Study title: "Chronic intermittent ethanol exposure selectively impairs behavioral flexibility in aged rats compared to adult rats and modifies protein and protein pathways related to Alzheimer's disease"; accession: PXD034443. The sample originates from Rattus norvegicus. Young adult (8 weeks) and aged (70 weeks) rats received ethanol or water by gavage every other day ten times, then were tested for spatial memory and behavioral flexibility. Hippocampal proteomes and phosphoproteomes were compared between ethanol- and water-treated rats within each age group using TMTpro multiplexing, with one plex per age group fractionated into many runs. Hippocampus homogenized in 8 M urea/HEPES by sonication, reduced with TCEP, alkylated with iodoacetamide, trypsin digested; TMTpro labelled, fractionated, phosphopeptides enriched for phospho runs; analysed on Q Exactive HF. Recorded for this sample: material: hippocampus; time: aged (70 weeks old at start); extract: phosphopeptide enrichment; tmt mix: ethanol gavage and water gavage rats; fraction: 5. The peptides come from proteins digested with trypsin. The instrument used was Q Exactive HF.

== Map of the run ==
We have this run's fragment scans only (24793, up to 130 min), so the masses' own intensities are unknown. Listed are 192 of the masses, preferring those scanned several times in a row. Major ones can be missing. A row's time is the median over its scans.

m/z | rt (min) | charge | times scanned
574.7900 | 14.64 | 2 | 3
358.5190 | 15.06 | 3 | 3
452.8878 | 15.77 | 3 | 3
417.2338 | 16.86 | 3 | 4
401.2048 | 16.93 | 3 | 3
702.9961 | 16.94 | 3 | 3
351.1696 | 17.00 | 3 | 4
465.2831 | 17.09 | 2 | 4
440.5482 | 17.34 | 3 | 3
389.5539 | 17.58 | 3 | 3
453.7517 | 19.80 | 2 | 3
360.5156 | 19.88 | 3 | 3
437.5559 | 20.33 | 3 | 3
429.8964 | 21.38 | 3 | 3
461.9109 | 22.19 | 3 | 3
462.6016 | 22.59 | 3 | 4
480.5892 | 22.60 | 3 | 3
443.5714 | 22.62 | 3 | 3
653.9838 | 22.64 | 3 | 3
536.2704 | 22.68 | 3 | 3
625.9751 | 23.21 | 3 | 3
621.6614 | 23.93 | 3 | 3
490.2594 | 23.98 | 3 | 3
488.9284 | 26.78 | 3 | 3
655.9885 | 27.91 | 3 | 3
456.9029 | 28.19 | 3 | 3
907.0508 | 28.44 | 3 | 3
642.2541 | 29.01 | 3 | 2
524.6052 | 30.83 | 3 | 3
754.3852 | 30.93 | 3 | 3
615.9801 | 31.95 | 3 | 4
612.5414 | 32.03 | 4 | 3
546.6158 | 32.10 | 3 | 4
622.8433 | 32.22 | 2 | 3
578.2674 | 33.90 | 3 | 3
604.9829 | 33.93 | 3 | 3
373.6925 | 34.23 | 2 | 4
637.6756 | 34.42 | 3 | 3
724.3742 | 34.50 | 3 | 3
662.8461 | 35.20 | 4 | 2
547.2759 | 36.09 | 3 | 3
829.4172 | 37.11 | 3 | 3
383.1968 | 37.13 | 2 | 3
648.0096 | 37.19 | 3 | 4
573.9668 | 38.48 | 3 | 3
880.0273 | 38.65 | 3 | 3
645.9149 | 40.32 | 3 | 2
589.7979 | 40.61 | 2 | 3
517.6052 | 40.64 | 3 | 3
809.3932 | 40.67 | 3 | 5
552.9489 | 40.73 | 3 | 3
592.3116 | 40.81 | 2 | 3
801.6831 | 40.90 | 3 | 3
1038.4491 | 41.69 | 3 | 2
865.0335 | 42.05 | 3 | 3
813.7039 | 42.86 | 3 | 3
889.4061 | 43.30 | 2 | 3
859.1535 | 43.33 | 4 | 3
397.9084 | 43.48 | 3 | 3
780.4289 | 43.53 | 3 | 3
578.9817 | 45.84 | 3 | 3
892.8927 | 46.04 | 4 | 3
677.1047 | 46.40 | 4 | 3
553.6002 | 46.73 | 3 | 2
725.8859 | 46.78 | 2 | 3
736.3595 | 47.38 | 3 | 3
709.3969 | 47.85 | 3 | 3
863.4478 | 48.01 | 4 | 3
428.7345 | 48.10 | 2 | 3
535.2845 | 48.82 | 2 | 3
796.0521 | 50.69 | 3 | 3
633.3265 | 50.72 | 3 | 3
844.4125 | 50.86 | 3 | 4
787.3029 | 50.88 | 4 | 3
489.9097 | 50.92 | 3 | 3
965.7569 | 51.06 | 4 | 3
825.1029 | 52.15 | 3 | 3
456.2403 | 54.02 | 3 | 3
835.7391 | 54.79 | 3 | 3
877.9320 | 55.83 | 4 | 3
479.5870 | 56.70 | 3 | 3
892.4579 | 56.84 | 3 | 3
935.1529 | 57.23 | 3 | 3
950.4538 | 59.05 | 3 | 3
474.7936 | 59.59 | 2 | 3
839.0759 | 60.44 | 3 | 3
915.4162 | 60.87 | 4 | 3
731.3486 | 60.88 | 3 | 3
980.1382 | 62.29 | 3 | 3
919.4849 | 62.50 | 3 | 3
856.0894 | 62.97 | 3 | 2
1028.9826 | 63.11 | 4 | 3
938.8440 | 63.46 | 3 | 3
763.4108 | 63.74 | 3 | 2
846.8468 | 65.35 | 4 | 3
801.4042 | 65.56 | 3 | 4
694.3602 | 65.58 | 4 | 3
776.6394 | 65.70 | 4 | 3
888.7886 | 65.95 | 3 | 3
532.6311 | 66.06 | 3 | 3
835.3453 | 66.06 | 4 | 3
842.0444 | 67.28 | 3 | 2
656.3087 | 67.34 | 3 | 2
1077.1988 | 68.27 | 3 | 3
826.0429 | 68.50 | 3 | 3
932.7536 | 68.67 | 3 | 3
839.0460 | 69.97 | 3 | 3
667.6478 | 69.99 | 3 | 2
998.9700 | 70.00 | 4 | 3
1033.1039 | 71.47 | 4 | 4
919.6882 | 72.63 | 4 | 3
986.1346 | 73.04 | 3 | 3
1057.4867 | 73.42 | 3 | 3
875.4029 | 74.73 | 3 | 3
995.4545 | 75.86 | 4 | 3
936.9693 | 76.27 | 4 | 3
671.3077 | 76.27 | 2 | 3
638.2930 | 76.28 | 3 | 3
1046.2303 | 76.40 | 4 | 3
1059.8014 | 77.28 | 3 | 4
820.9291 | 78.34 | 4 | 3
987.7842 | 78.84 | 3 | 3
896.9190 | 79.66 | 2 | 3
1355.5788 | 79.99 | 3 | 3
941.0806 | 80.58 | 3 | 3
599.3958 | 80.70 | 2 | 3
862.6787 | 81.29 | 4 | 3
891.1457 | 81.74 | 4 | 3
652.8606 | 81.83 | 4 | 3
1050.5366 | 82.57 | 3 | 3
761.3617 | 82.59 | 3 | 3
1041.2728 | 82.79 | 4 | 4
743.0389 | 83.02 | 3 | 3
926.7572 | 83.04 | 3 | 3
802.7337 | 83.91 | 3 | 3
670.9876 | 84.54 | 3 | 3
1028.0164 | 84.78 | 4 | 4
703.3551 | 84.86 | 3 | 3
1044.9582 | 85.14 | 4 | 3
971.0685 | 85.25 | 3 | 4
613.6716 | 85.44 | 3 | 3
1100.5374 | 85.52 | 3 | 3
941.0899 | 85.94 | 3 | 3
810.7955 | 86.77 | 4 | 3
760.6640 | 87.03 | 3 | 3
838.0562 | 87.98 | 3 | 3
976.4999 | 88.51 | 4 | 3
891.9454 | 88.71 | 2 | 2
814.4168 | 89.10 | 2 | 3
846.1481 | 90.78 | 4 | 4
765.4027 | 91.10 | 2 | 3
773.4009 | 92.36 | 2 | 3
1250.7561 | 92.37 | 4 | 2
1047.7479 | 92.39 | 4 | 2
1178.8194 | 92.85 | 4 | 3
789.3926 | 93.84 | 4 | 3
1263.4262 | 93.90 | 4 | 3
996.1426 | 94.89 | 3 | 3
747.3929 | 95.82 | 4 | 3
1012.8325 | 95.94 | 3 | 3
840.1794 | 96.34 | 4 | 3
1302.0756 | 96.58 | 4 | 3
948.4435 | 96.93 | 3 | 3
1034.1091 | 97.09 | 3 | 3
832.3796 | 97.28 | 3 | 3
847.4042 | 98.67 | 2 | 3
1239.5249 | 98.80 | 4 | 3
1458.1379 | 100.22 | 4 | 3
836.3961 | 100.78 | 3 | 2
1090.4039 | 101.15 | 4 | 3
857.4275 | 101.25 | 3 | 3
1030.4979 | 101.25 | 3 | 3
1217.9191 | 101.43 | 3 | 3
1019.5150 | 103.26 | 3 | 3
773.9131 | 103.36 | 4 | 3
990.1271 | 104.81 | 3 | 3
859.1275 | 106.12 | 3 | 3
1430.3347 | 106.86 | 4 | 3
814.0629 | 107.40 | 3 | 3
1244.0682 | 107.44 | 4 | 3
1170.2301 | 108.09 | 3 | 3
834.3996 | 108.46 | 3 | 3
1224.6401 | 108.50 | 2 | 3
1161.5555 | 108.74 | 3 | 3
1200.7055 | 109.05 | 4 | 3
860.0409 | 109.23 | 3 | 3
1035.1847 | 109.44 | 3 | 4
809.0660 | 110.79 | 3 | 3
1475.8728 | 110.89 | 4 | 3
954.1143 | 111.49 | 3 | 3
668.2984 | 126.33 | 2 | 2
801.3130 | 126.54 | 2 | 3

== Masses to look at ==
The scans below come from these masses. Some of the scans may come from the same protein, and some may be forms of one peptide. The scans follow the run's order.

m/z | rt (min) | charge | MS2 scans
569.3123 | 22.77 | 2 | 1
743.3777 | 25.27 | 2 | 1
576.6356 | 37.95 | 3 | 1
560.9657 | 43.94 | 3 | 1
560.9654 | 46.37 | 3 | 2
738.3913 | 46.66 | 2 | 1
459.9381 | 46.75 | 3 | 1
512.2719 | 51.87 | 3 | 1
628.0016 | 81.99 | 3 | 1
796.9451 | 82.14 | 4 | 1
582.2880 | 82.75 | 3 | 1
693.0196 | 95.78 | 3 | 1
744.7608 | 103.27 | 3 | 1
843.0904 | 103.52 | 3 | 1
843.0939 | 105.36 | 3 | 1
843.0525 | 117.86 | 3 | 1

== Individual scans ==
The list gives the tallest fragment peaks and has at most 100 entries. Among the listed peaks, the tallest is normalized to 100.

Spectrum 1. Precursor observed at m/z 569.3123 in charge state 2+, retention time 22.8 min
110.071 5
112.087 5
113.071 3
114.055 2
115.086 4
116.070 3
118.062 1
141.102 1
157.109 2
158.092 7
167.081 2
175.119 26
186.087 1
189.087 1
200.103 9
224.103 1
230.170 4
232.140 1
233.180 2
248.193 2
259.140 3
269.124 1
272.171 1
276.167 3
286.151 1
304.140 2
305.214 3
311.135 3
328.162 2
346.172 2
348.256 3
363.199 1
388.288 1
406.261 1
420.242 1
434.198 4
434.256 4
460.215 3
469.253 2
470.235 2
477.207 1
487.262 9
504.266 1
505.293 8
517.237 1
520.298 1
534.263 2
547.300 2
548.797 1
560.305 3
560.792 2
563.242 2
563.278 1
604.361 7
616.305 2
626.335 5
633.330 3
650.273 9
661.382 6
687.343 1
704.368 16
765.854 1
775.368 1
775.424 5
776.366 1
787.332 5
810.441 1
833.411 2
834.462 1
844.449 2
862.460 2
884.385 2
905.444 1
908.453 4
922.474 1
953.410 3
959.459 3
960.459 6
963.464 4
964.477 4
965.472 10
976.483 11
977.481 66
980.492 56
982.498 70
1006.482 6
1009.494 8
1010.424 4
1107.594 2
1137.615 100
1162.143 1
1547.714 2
Proposed peptide: [+304.2071]-EAVGNSTR [almost certain]
Source protein: Serine/threonine-protein phosphatase 2A activator (Ptpa, F7FF51)
Peak assignments: imm R-NH3 112.087, y1-H2O 157.109, y1-NH3 158.092, y1 175.119, y2-NH3 259.140, y2 276.167, intact tag 305.214, y3-NH3 346.172, y3 363.199, a1 406.261, b1 434.256, y4-NH3 460.215, b2 505.293, y5-NH3 517.237, y5 534.263, precursor-H2O++ 560.305, b3 604.361, y6-NH3 616.305, y6 633.330, b4 661.382, y7-NH3 687.343, y7 704.368, b5 775.424, a6 834.462, b6-H2O 844.449, b6 862.460, precursor 1137.615

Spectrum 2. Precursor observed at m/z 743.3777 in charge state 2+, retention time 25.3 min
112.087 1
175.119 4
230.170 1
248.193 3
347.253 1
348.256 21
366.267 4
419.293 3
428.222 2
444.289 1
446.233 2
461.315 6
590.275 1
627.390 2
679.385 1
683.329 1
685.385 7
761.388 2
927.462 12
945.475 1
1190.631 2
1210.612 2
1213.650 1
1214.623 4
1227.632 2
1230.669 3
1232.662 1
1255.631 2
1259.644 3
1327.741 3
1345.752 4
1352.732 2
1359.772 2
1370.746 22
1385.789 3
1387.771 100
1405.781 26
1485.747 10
Proposed peptide: [+304.2071]-RPS[+79.9663]NVSQASR [highly likely]
Source protein: Sodium channel protein type 2 subunit alpha (Scn2a, P04775)
Peak assignments: imm R-NH3 112.087, y1 175.119, b1 461.315, b3-H3PO4 627.390, y7 761.388, y9-H3PO4 927.462, b9-H3PO4 1213.650, precursor 1485.747

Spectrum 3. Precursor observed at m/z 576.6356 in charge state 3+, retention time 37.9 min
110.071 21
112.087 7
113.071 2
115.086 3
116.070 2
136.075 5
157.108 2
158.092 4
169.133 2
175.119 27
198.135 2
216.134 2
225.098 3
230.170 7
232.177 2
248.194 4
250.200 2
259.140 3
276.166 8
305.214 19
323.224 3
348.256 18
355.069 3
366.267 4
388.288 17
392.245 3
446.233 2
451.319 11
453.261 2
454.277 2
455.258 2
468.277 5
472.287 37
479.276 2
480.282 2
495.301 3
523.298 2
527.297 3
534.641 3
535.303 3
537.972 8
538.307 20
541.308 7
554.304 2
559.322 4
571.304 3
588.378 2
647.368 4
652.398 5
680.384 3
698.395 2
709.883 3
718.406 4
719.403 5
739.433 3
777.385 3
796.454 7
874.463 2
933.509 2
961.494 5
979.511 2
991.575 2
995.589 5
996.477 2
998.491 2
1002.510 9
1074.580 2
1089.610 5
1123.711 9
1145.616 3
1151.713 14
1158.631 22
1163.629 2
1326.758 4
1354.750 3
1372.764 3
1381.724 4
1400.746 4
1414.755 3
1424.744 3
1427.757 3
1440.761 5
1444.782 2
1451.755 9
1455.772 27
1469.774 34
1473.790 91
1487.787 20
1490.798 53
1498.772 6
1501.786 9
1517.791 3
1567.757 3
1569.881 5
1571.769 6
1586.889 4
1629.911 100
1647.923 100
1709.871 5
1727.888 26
Proposed peptide: [+304.2071]-YALSGHRS[+79.9663]PVTR [almost certain]
Source protein: Platelet-activating factor acetylhydrolase IB subunit alpha (Pafah1b1, P63004)
Peak assignments: imm H 110.071, imm R-NH3 112.087, imm Y 136.075, y1-H2O 157.108, y1-NH3 158.092, y1 175.119, y2-NH3 259.140, y2 276.166, intact tag 305.214, y4-H2O 454.277, y4-NH3 455.258, b1 468.277, y4 472.287, y5-H3PO4 541.308, b3 652.398, b4 739.433, b11++ 777.385, b5 796.454, b6 933.509, b7 1089.610, b8-H3PO4 1158.631, b10-H3PO4 1354.750, precursor 1727.888

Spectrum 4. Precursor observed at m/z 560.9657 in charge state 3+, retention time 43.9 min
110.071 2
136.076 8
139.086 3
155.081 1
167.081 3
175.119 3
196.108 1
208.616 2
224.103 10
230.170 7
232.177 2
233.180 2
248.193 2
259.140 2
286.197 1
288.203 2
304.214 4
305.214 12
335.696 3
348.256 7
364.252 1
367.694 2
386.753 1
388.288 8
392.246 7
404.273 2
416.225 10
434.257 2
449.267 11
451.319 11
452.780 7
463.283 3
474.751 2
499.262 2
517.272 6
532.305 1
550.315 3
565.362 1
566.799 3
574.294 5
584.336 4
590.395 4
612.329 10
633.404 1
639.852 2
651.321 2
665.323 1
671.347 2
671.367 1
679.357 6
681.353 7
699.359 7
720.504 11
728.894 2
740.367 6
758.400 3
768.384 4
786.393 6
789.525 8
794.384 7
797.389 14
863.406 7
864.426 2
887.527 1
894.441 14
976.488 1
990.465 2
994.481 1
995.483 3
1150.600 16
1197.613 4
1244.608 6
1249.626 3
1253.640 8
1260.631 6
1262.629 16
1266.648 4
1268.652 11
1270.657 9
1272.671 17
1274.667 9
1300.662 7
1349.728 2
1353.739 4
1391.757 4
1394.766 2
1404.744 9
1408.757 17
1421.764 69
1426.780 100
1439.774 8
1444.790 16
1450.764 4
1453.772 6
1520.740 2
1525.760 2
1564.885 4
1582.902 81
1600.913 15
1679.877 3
Proposed peptide: [+304.2071]-SASEDS[+79.9663]IRK[+304.2071] [highly likely]
Source protein: Sodium channel protein type 2 subunit alpha (Scn2a, P04775)
Peak assignments: y2++ 304.214, intact tag 305.214, a1 364.252, b1 392.246, y1 451.319, y5-H3PO4++ 452.780, b2 463.283, b3-H2O 532.305, b3 550.315, b8-H3PO4++ 566.799, y2-NH3 590.395, b4 679.357, y3 720.504, y4-H3PO4 789.525, b5 794.384, b6-H3PO4 863.406, b7-H3PO4 976.488

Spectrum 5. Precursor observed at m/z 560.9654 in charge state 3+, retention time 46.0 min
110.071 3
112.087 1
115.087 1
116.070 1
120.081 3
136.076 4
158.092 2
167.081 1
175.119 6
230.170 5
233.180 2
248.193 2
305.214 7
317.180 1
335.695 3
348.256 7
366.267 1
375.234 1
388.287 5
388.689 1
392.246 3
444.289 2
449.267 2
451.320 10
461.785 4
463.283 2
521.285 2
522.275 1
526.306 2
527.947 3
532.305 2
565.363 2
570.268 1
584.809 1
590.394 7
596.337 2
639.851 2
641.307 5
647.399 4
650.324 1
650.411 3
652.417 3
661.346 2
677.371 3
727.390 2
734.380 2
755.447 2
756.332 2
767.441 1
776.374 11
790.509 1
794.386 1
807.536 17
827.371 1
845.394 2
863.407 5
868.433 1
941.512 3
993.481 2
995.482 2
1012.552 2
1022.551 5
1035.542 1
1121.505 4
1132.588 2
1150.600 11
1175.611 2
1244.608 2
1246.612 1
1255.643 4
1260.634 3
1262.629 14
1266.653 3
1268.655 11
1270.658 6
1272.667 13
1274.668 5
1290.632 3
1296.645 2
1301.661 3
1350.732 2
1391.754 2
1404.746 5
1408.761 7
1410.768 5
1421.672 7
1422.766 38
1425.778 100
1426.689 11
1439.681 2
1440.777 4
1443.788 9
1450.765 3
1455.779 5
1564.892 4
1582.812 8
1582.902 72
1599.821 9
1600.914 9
Same precursor as scan 4, but 2 min later. A modification may sit on another residue here, which would move the fragments between the two sites. Recurring here: that scan's b1, b2 and y1.
Proposed peptide: [+304.2071]-SAS[+79.9663]EDSIRK[+304.2071] [highly likely]
Source protein: Sodium channel protein type 2 subunit alpha (Scn2a, P04775)
Peak assignments: imm R-NH3 112.087, intact tag 305.214, b1 392.246, y1 451.320, y5++ 461.785, b2 463.283, y6++ 526.306, b3-H3PO4 532.305, y2-NH3 590.394, y8-H3PO4++ 596.337, b4-H3PO4 661.346, b5-H3PO4 776.374, y4-NH3 790.509, y4 807.536, b6-H3PO4 863.407, b8-H3PO4 1132.588

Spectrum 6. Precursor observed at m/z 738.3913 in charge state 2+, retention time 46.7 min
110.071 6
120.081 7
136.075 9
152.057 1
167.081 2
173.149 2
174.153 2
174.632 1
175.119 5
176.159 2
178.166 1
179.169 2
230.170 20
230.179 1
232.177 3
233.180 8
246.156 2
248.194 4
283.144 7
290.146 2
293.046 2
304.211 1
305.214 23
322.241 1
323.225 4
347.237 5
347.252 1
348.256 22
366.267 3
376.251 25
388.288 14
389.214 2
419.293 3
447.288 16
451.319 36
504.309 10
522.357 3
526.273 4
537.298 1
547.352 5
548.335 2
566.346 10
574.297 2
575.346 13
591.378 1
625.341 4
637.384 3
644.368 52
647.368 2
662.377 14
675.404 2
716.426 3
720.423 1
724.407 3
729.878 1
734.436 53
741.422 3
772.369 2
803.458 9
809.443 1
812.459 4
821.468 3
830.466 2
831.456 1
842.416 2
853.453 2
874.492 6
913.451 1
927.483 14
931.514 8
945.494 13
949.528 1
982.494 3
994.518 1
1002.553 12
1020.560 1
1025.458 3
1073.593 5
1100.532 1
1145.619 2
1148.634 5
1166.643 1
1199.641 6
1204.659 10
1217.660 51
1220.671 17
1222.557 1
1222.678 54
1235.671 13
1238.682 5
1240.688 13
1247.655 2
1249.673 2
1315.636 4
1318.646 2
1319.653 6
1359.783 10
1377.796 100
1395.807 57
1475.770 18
Proposed peptide: [+304.2071]-AAGAS[+79.9663]PADK[+304.2071] [almost certain]
Source protein: ubiquitinyl hydrolase 1 (Otud7a, A0ABK0LYK0)
Peak assignments: intact tag 305.214, a1 348.256, b1 376.251, a2 419.293, b2 447.288, y1 451.319, b3 504.309, a4 547.352, y2-H2O 548.335, y2 566.346, b4 575.346, y3 637.384, b5-H3PO4 644.368, y4-H2O 716.426, precursor-NH3++ 729.878, y4 734.436, b6-H3PO4 741.422, y5-H3PO4 803.458, b7-H3PO4 812.459, y6-H3PO4 874.492, b8-H3PO4 927.483, y7-H3PO4 931.514, y8-H3PO4 1002.553, b8 1025.458, y8 1100.532, precursor 1475.770

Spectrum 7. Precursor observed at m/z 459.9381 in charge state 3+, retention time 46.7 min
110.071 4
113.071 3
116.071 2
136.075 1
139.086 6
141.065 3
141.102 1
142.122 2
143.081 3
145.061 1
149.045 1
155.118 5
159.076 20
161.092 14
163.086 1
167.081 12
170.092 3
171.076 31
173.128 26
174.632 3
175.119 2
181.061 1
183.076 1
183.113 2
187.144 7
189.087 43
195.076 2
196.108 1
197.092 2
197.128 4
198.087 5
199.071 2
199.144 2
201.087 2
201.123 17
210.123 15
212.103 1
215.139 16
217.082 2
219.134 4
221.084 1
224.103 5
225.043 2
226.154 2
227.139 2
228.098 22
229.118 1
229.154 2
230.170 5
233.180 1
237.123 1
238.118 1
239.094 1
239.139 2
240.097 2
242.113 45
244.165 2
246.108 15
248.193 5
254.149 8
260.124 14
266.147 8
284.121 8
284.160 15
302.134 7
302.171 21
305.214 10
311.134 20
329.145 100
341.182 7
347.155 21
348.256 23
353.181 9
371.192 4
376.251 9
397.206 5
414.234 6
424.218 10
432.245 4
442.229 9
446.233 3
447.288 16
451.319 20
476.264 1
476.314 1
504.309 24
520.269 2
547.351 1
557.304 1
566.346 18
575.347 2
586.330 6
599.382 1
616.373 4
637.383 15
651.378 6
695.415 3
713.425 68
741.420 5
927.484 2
Proposed peptide: [+304.2071]-AAGAS[-18.0106]PADK[+304.2071] [about even]
Source protein: ubiquitinyl hydrolase 1 (Otud7a, A0ABK0LYK0), if the peptide is right
Peak assignments: intact tag 305.214, a1 348.256, b1 376.251, b2 447.288, y1 451.319, a3 476.314, b3 504.309, a4 547.351, y2 566.346, b4 575.347, y3 637.383, a6 713.425, b6 741.420, b8 927.484

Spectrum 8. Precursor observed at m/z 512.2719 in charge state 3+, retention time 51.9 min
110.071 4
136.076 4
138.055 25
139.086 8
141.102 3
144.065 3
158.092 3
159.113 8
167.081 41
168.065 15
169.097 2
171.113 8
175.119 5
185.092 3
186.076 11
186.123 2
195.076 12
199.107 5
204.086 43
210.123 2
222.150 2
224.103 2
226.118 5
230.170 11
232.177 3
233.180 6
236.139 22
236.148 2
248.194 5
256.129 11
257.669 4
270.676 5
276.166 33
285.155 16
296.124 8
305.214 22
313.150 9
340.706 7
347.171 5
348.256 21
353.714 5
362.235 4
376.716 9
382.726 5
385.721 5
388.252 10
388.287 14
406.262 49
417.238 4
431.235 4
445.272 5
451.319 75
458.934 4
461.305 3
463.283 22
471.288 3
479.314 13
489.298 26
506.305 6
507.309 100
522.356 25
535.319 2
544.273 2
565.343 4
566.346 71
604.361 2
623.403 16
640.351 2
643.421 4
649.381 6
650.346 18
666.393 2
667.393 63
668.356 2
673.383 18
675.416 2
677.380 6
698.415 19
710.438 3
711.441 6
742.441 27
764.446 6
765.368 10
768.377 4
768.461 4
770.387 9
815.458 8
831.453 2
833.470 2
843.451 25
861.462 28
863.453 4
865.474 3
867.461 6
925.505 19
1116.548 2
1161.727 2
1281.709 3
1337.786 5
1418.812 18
Proposed peptide: [+304.2071]-TTPS[+79.9663]PTDK[+304.2071] [almost certain]
Source protein: ubiquitinyl hydrolase 1 (Otud7a, A0ABK0LYK0)
Peak assignments: intact tag 305.214, y4++ 382.726, b1 406.262, y5-H3PO4++ 417.238, y1 451.319, a2 479.314, b2-H2O 489.298, b2 507.309, y2 566.346, b3 604.361, y3-H2O 649.381, y3 667.393, b4-H3PO4 673.383, y4 764.446, y5-H3PO4 833.470

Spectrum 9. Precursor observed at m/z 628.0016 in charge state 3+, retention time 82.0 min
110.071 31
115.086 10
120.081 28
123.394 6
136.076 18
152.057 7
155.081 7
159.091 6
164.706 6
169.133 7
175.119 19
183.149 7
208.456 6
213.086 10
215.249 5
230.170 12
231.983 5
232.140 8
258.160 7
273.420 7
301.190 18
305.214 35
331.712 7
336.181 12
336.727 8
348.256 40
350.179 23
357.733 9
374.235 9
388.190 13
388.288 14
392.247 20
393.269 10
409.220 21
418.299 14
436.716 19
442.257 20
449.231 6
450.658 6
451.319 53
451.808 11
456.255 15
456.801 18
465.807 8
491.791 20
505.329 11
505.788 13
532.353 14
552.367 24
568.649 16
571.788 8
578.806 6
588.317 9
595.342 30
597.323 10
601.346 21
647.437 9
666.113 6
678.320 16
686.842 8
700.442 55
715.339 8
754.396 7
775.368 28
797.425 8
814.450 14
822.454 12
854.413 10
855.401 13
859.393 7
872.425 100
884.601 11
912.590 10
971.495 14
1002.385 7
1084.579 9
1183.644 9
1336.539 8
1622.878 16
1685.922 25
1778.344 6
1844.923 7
Proposed peptide: [+304.2071]-ARS[+79.9663]VLVPPGPDSFR [almost certain]
Source protein: Sodium channel protein type 2 subunit alpha (Scn2a, P04775)
Peak assignments: imm F 120.081, int(PG) 155.081, y1 175.119, int(PD) 213.086, b3-H3PO4++ 301.190, intact tag 305.214, a1 348.256, b3++ 350.179, y7++ 388.190, y3 409.220, y8++ 436.716, b5++ 456.255, b6-H3PO4++ 456.801, b7-H3PO4++ 505.329, b6++ 505.788, b2 532.353, precursor-H3PO4+++ 595.342, y6 678.320, b4-H3PO4 700.442, y7 775.368, y8-H2O 854.413, y8-NH3 855.401, y8 872.425, b6-H3PO4 912.590, y9 971.495, y10 1084.579, y11 1183.644

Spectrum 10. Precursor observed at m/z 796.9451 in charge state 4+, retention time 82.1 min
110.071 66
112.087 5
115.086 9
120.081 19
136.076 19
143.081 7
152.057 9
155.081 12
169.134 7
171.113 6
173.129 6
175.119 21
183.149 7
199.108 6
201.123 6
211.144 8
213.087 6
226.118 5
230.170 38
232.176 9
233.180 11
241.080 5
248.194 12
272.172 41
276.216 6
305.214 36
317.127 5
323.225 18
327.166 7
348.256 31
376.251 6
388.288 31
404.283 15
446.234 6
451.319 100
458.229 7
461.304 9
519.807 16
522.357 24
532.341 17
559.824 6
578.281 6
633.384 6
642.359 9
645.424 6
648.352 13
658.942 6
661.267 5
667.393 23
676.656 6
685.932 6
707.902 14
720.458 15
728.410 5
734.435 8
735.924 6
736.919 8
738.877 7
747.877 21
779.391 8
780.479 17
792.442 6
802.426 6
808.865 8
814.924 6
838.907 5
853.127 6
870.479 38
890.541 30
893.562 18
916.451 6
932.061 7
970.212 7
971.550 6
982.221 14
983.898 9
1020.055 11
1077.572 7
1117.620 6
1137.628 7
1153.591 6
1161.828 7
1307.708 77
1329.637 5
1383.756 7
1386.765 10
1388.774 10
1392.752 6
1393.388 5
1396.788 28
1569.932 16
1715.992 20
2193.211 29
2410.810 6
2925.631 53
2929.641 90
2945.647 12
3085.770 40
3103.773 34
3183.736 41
Proposed peptide: [+304.2071]-GK[+304.2071]EDEGT[+79.9663]PIK[+304.2071]EDIITDK[+304.2071] [almost certain]
Source protein: Sodium channel protein type 2 subunit alpha (Scn2a, P04775)
Peak assignments: intact tag 305.214, y1 451.319, b4++ 519.807, y3 667.393, y4 780.479, precursor-H2O++++ 792.442, b13+++ 802.426, y10++ 890.541, y5 893.562, y11-H3PO4++ 932.061, y7 1137.628, b7-H3PO4 1307.708, y8 1569.932

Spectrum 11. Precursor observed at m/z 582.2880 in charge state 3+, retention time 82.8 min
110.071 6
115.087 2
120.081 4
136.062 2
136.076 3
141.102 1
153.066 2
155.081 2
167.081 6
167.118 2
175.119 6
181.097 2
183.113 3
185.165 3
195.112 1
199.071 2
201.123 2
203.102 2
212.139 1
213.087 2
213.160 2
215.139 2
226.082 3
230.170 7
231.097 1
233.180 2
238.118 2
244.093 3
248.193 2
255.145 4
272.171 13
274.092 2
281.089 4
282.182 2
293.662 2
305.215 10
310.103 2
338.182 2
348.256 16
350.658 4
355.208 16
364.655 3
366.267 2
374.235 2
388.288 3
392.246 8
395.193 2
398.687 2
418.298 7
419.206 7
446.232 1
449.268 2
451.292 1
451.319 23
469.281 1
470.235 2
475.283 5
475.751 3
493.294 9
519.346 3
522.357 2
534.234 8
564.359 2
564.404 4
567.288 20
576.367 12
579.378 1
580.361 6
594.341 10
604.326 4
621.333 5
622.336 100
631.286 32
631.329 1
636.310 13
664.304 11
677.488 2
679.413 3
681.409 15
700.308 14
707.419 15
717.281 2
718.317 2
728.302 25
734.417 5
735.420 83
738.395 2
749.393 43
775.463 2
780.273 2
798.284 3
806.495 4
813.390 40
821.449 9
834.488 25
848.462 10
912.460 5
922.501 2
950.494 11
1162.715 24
Proposed peptide: [+304.2071]-STELVLS[+79.9663]PDM[+15.9949]PR [almost certain]
Source protein: RB1-inducible coiled-coil protein 1 (Rb1cc1, D3ZHK4)
Peak assignments: y1 175.119, int(LV-CO) 185.165, int(TE-CO) 203.102, int(PD) 213.087, int(LV) 213.160, int(TE) 231.097, y2-NH3 255.145, y2 272.171, int(LS[+79.9663]) 281.089, intact tag 305.215, y6-H3PO4++ 350.658, y3-CH4SO 355.208, b1 392.246, y3 419.206, y4-CH4SO 470.235, b2-H2O 475.283, b2 493.294, y4 534.234, y5-CH4SO 567.288, a3 594.341, b3-H2O 604.326, b3 622.336, y5 631.286, y6-H3PO4 700.308, b4 735.420, y6-H2O 780.273, y6 798.284, a5 806.495, y7-H3PO4 813.390, b5 834.488, y8-H3PO4 912.460

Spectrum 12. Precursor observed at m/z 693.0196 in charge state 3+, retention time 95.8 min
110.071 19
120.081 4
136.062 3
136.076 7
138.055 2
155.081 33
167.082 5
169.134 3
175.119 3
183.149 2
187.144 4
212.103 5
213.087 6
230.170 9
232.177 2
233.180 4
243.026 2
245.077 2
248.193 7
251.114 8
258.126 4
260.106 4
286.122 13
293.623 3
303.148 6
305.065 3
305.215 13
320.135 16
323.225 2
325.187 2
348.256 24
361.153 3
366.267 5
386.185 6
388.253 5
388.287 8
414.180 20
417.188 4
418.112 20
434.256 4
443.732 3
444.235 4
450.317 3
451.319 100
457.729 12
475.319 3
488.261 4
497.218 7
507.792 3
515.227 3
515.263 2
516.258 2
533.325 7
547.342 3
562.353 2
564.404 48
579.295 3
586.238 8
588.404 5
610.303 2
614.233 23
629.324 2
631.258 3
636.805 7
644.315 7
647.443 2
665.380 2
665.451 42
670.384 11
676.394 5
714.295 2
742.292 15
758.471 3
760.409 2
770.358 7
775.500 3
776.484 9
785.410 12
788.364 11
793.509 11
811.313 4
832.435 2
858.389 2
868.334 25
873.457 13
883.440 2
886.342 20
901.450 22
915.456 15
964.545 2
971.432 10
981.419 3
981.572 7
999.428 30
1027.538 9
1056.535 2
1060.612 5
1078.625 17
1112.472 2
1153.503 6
Proposed peptide: [+42.0106]-AHS[+79.9663]PVQSGLPGMQTLK[+304.2071] [almost certain]
Source protein: Serine/threonine-protein kinase 24 (Stk24, B0LT89)
Peak assignments: imm H 110.071, int(PG) 155.081, b2 251.114, int(MQ) 260.106, int(PGM) 286.122, int(HS[+79.9663]) 305.065, intact tag 305.215, b3-H3PO4 320.135, int(PVQ) 325.187, int(MQT) 361.153, y4-H2O++ 388.253, int(PGMQ) 414.180, b4-H3PO4 417.188, b3 418.112, y1 451.319, int(PGMQT) 515.227, b5-H3PO4 516.258, y2 564.404, a5 586.238, b5 614.233, b6-H3PO4 644.315, y3-H2O 647.443, y3 665.451, a6 714.295, b6 742.292, y4-H2O 775.500, y4-NH3 776.484, b8-H3PO4 788.364, y4 793.509, b7-H2O 811.313, b8-H2O 868.334, b8 886.342, b9-H3PO4 901.450, y6-NH3 964.545, a9 971.432, b9-H2O 981.419, y6 981.572, b9 999.428, y7-H2O 1060.612, y7 1078.625, b11 1153.503

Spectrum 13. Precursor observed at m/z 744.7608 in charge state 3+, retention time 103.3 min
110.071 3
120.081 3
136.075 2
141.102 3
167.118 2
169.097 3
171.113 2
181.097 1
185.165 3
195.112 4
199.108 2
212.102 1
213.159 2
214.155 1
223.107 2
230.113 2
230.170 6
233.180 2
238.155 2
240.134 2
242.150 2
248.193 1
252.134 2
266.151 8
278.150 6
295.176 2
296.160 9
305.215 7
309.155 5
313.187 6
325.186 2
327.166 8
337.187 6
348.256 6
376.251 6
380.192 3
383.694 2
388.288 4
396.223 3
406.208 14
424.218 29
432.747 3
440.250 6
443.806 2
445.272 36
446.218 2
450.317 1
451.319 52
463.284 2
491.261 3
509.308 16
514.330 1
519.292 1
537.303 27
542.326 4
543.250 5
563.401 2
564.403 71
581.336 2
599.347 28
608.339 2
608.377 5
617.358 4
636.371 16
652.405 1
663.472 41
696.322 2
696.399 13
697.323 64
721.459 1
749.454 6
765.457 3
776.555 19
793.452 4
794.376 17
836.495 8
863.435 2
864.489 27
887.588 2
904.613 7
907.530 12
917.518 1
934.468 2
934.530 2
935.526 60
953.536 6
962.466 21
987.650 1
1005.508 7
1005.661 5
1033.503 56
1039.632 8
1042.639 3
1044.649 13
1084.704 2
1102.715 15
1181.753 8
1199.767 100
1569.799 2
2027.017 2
Proposed peptide: [+304.2071]-AS[+79.9663]PGPPAAPPTQLVLK[+304.2071] [almost certain]
Source protein: ubiquitinyl hydrolase 1 (Otud7a, A0ABK0LYK0)
Peak assignments: int(PA-CO) 141.102, int(PP-CO) 167.118, int(PA) 169.097, int(PT-CO) 171.113, int(PT-H2O) 181.097, int(LV-CO) 185.165, int(PP) 195.112, int(PT) 199.108, int(TQ-H2O) 212.102, int(LV) 213.159, int(QL-CO) 214.155, int(TQ) 230.113, int(PAA) 240.134, int(QL) 242.150, int(PGP) 252.134, int(PPA) 266.151, int(PPT-H2O) 278.150, int(PPT) 296.160, intact tag 305.215, int(PTQ-H2O) 309.155, int(PTQ) 327.166, int(PPAA) 337.187, a1 348.256, b1 376.251, int(PPTQ) 424.218, int(PTQL) 440.250, b2-H3PO4 445.272, y1 451.319, int(PGPPAA) 491.261, int(PPTQL) 537.303, b3-H3PO4 542.326, b2 543.250, y2 564.403, b4-H3PO4 599.347, int(PPTQLV) 636.371, int(PTQLVL) 652.405, y3 663.472, b5-H3PO4 696.399, b4 697.323, y4 776.555, b6-H3PO4 793.452, b5 794.376, b7-H3PO4 864.489, y5-NH3 887.588, y5 904.613, a7 934.468, b8-H3PO4 935.526, b7 962.466, y6-H2O 987.650, a8 1005.508, y6 1005.661, b8 1033.503, y7-H2O 1084.704, y7 1102.715, y8-H2O 1181.753, y8 1199.767, b13 1569.799

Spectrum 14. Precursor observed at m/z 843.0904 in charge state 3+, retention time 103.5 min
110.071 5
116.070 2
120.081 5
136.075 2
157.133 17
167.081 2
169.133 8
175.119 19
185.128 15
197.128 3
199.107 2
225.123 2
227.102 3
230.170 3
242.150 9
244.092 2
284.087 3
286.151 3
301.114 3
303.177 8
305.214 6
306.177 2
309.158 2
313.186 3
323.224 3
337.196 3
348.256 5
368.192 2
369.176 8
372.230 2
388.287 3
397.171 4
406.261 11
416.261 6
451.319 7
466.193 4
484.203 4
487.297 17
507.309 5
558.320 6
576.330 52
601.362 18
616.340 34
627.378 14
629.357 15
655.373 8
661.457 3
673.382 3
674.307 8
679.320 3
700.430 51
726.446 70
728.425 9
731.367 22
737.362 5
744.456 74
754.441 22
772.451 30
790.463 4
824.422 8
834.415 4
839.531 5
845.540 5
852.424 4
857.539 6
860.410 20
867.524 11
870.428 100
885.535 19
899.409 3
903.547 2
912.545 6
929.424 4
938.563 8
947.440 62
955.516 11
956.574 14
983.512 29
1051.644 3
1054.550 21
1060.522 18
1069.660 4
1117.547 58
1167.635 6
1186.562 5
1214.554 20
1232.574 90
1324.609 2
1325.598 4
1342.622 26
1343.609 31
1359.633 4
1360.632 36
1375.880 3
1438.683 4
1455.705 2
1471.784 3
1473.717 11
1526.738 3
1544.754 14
Proposed peptide: [+304.2071]-TTS[+79.9663]PVIALQN[+0.9840]GLSEDEALQR [highly likely]
Source protein: AN1-type zinc finger protein 2B (Zfand2b, Q4KLG9)
Peak assignments: int(IA-CO) 157.133, int(PV-CO) 169.133, y1 175.119, int(IA) 185.128, int(PV) 197.128, int(LQ) 242.150, int(QN[+0.9840]) 244.092, y2-NH3 286.151, int(QN[+0.9840]G) 301.114, y2 303.177, intact tag 305.214, int(ALQ) 313.186, b1 406.261, y3 416.261, y4 487.297, b2 507.309, b3-H3PO4 576.330, y5 616.340, b4-H3PO4 673.382, b3 674.307, y6 731.367, y13++ 737.362, b5-H3PO4 772.451, b5-H2O 852.424, y7 860.410, b5 870.428, b6-H3PO4 885.535, y8-H2O 929.424, y8 947.440, a6 955.516, b7-H3PO4 956.574, b6 983.512, b7 1054.550, y9 1060.522, b8-H3PO4 1069.660, y10 1117.547, b8 1167.635, y11-H2O 1214.554, y11 1232.574, y12-H2O 1342.622, y12-NH3 1343.609, y12 1360.632, y13-H2O 1455.705, y13 1473.717, y14-H2O 1526.738, y14 1544.754

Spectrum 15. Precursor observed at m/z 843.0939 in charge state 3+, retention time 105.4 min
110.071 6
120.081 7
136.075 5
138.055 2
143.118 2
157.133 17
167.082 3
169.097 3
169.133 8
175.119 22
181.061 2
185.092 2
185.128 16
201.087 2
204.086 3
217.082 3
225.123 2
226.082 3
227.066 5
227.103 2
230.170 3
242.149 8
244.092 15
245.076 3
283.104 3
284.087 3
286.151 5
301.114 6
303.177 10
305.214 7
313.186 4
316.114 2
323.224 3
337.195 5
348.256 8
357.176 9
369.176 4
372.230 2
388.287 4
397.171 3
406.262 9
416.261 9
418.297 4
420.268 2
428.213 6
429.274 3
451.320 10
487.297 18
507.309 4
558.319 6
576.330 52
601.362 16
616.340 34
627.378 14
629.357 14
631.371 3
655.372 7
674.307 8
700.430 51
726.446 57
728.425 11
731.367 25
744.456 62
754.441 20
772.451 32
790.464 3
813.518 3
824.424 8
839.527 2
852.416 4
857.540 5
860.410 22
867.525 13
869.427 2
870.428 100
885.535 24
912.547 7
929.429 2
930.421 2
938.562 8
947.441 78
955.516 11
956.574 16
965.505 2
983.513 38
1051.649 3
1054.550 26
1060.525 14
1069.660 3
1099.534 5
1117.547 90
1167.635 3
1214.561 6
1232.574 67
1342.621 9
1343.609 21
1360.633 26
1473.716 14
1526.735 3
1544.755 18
Same precursor as scan 14, but 2 min later. The peaks in common include that scan's y7, y8, y9, y10, y11, y12, y13 and y14.
Proposed peptide: [+304.2071]-TTS[+79.9663]PVIALQN[+0.9840]GLSEDEALQR [highly likely]
Source protein: AN1-type zinc finger protein 2B (Zfand2b, Q4KLG9)
Peak assignments: int(IA-CO) 157.133, y1 175.119, int(IA) 185.128, int(EA) 201.087, int(SE) 217.082, int(ED-H2O) 227.066, int(LQ) 242.149, int(QN[+0.9840]) 244.092, int(ED) 245.076, y2-NH3 286.151, int(QN[+0.9840]G) 301.114, y2 303.177, intact tag 305.214, int(ALQ) 313.186, int(DEA) 316.114, int(LQN[+0.9840]) 357.176, b1 406.262, y3 416.261, int(ALQN[+0.9840]) 428.213, y4 487.297, b2 507.309, b3-H3PO4 576.330, y5 616.340, b3 674.307, y6 731.367, b5-H3PO4 772.451, b5-H2O 852.416, y7 860.410, b5 870.428, b6-H3PO4 885.535, y8-H2O 929.429, y8-NH3 930.421, y8 947.441, a6 955.516, b7-H3PO4 956.574, b6-H2O 965.505, b6 983.513, b7 1054.550, y9 1060.525, b8-H3PO4 1069.660, y10-H2O 1099.534, y10 1117.547, b8 1167.635, y11-H2O 1214.561, y11 1232.574, y12-H2O 1342.621, y12-NH3 1343.609, y12 1360.633, y13 1473.716, y14-H2O 1526.735, y14 1544.755

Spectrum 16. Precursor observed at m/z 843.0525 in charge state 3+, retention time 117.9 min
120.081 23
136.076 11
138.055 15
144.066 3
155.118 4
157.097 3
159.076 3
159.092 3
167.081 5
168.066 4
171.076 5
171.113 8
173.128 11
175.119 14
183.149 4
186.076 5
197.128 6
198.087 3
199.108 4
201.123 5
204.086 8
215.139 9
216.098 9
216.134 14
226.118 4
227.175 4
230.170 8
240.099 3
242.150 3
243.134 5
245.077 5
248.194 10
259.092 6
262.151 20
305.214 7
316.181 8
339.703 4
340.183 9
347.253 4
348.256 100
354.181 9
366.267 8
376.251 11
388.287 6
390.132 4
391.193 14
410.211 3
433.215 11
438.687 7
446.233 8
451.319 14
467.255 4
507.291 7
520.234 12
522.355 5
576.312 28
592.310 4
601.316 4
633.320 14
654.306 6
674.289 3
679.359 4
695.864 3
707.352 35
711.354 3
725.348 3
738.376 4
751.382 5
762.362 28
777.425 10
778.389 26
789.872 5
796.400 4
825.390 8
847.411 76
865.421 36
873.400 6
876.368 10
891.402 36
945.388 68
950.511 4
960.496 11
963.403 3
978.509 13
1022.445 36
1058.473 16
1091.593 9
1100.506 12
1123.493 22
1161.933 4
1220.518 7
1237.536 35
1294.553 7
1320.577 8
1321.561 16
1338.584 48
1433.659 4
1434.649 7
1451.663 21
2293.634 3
Proposed peptide: [+304.2071]-AMS[+79.9663]MASILTNTMEELEESR [almost certain]
Source protein: Sodium channel protein type 2 subunit alpha (Scn2a, P04775)
Peak assignments: int(AS) 159.076, int(SI-CO) 173.128, y1 175.119, int(LT-H2O) 197.128, int(TN-H2O) 198.087, int(SI) 201.123, int(LT) 215.139, int(TN) 216.098, int(IL) 227.175, int(EL) 243.134, int(EE) 259.092, y2 262.151, intact tag 305.214, a1 348.256, b1 376.251, int(MEE) 390.132, y3 391.193, b2 507.291, y4 520.234, b3-H3PO4 576.312, y5 633.320, b3 674.289, b4-H3PO4 707.352, y6 762.362, b5-H3PO4 778.389, b6-H3PO4 865.421, y7-H2O 873.400, b5 876.368, y7 891.402, b6-H2O 945.388, b6 963.403, b7-H3PO4 978.509, y8 1022.445, b7-H2O 1058.473, b8-H3PO4 1091.593, y9 1123.493, y10-NH3 1220.518, y10 1237.536, y11-H2O 1320.577, y11-NH3 1321.561, y11 1338.584, y12-H2O 1433.659, y12-NH3 1434.649, y12 1451.663

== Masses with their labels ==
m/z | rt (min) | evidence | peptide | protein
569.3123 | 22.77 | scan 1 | [+304.2071]-EAVGNSTR | Ptpa
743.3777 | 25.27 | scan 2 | [+304.2071]-RPS[+79.9663]NVSQASR | Scn2a
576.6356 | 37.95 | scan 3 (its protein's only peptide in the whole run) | [+304.2071]-YALSGHRS[+79.9663]PVTR | Pafah1b1 (rests on one peptide)
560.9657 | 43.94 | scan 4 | [+304.2071]-SASEDS[+79.9663]IRK[+304.2071] | Scn2a
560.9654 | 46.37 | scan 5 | [+304.2071]-SAS[+79.9663]EDSIRK[+304.2071] | Scn2a
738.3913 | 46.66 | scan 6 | [+304.2071]-AAGAS[+79.9663]PADK[+304.2071] | Otud7a
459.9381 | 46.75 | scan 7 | [+304.2071]-AAGAS[-18.0106]PADK[+304.2071] (only a guess) | Otud7a, if the peptide is right
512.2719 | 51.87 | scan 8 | [+304.2071]-TTPS[+79.9663]PTDK[+304.2071] | Otud7a
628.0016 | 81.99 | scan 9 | [+304.2071]-ARS[+79.9663]VLVPPGPDSFR | Scn2a
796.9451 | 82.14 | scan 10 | [+304.2071]-GK[+304.2071]EDEGT[+79.9663]PIK[+304.2071]EDIITDK[+304.2071] | Scn2a
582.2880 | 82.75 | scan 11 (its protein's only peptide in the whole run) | [+304.2071]-STELVLS[+79.9663]PDM[+15.9949]PR | Rb1cc1 (rests on one peptide)
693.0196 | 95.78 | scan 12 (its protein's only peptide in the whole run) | [+42.0106]-AHS[+79.9663]PVQSGLPGMQTLK[+304.2071] | Stk24 (rests on one peptide)
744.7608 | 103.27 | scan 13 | [+304.2071]-AS[+79.9663]PGPPAAPPTQLVLK[+304.2071] | Otud7a
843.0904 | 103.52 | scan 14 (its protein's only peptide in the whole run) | [+304.2071]-TTS[+79.9663]PVIALQN[+0.9840]GLSEDEALQR | Zfand2b (rests on one peptide)
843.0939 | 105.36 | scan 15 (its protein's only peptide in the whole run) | [+304.2071]-TTS[+79.9663]PVIALQN[+0.9840]GLSEDEALQR | Zfand2b (rests on one peptide)
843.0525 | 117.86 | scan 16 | [+304.2071]-AMS[+79.9663]MASILTNTMEELEESR | Scn2a

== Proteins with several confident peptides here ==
- Scans 2, 4, 5, 9, 10 and 16: 5 peptides of Sodium channel protein type 2 subunit alpha (Scn2a, P04775). These scans cover residues 2-15, 526-534, 621-630, 704-722 and 1937-1953 of its 2005 residues.
- Scans 6, 8 and 13: 3 peptides of ubiquitinyl hydrolase 1 (Otud7a, A0ABK0LYK0). These scans cover residues 597-613 and 719-734 of its 937 residues. Scan 7 may belong here too.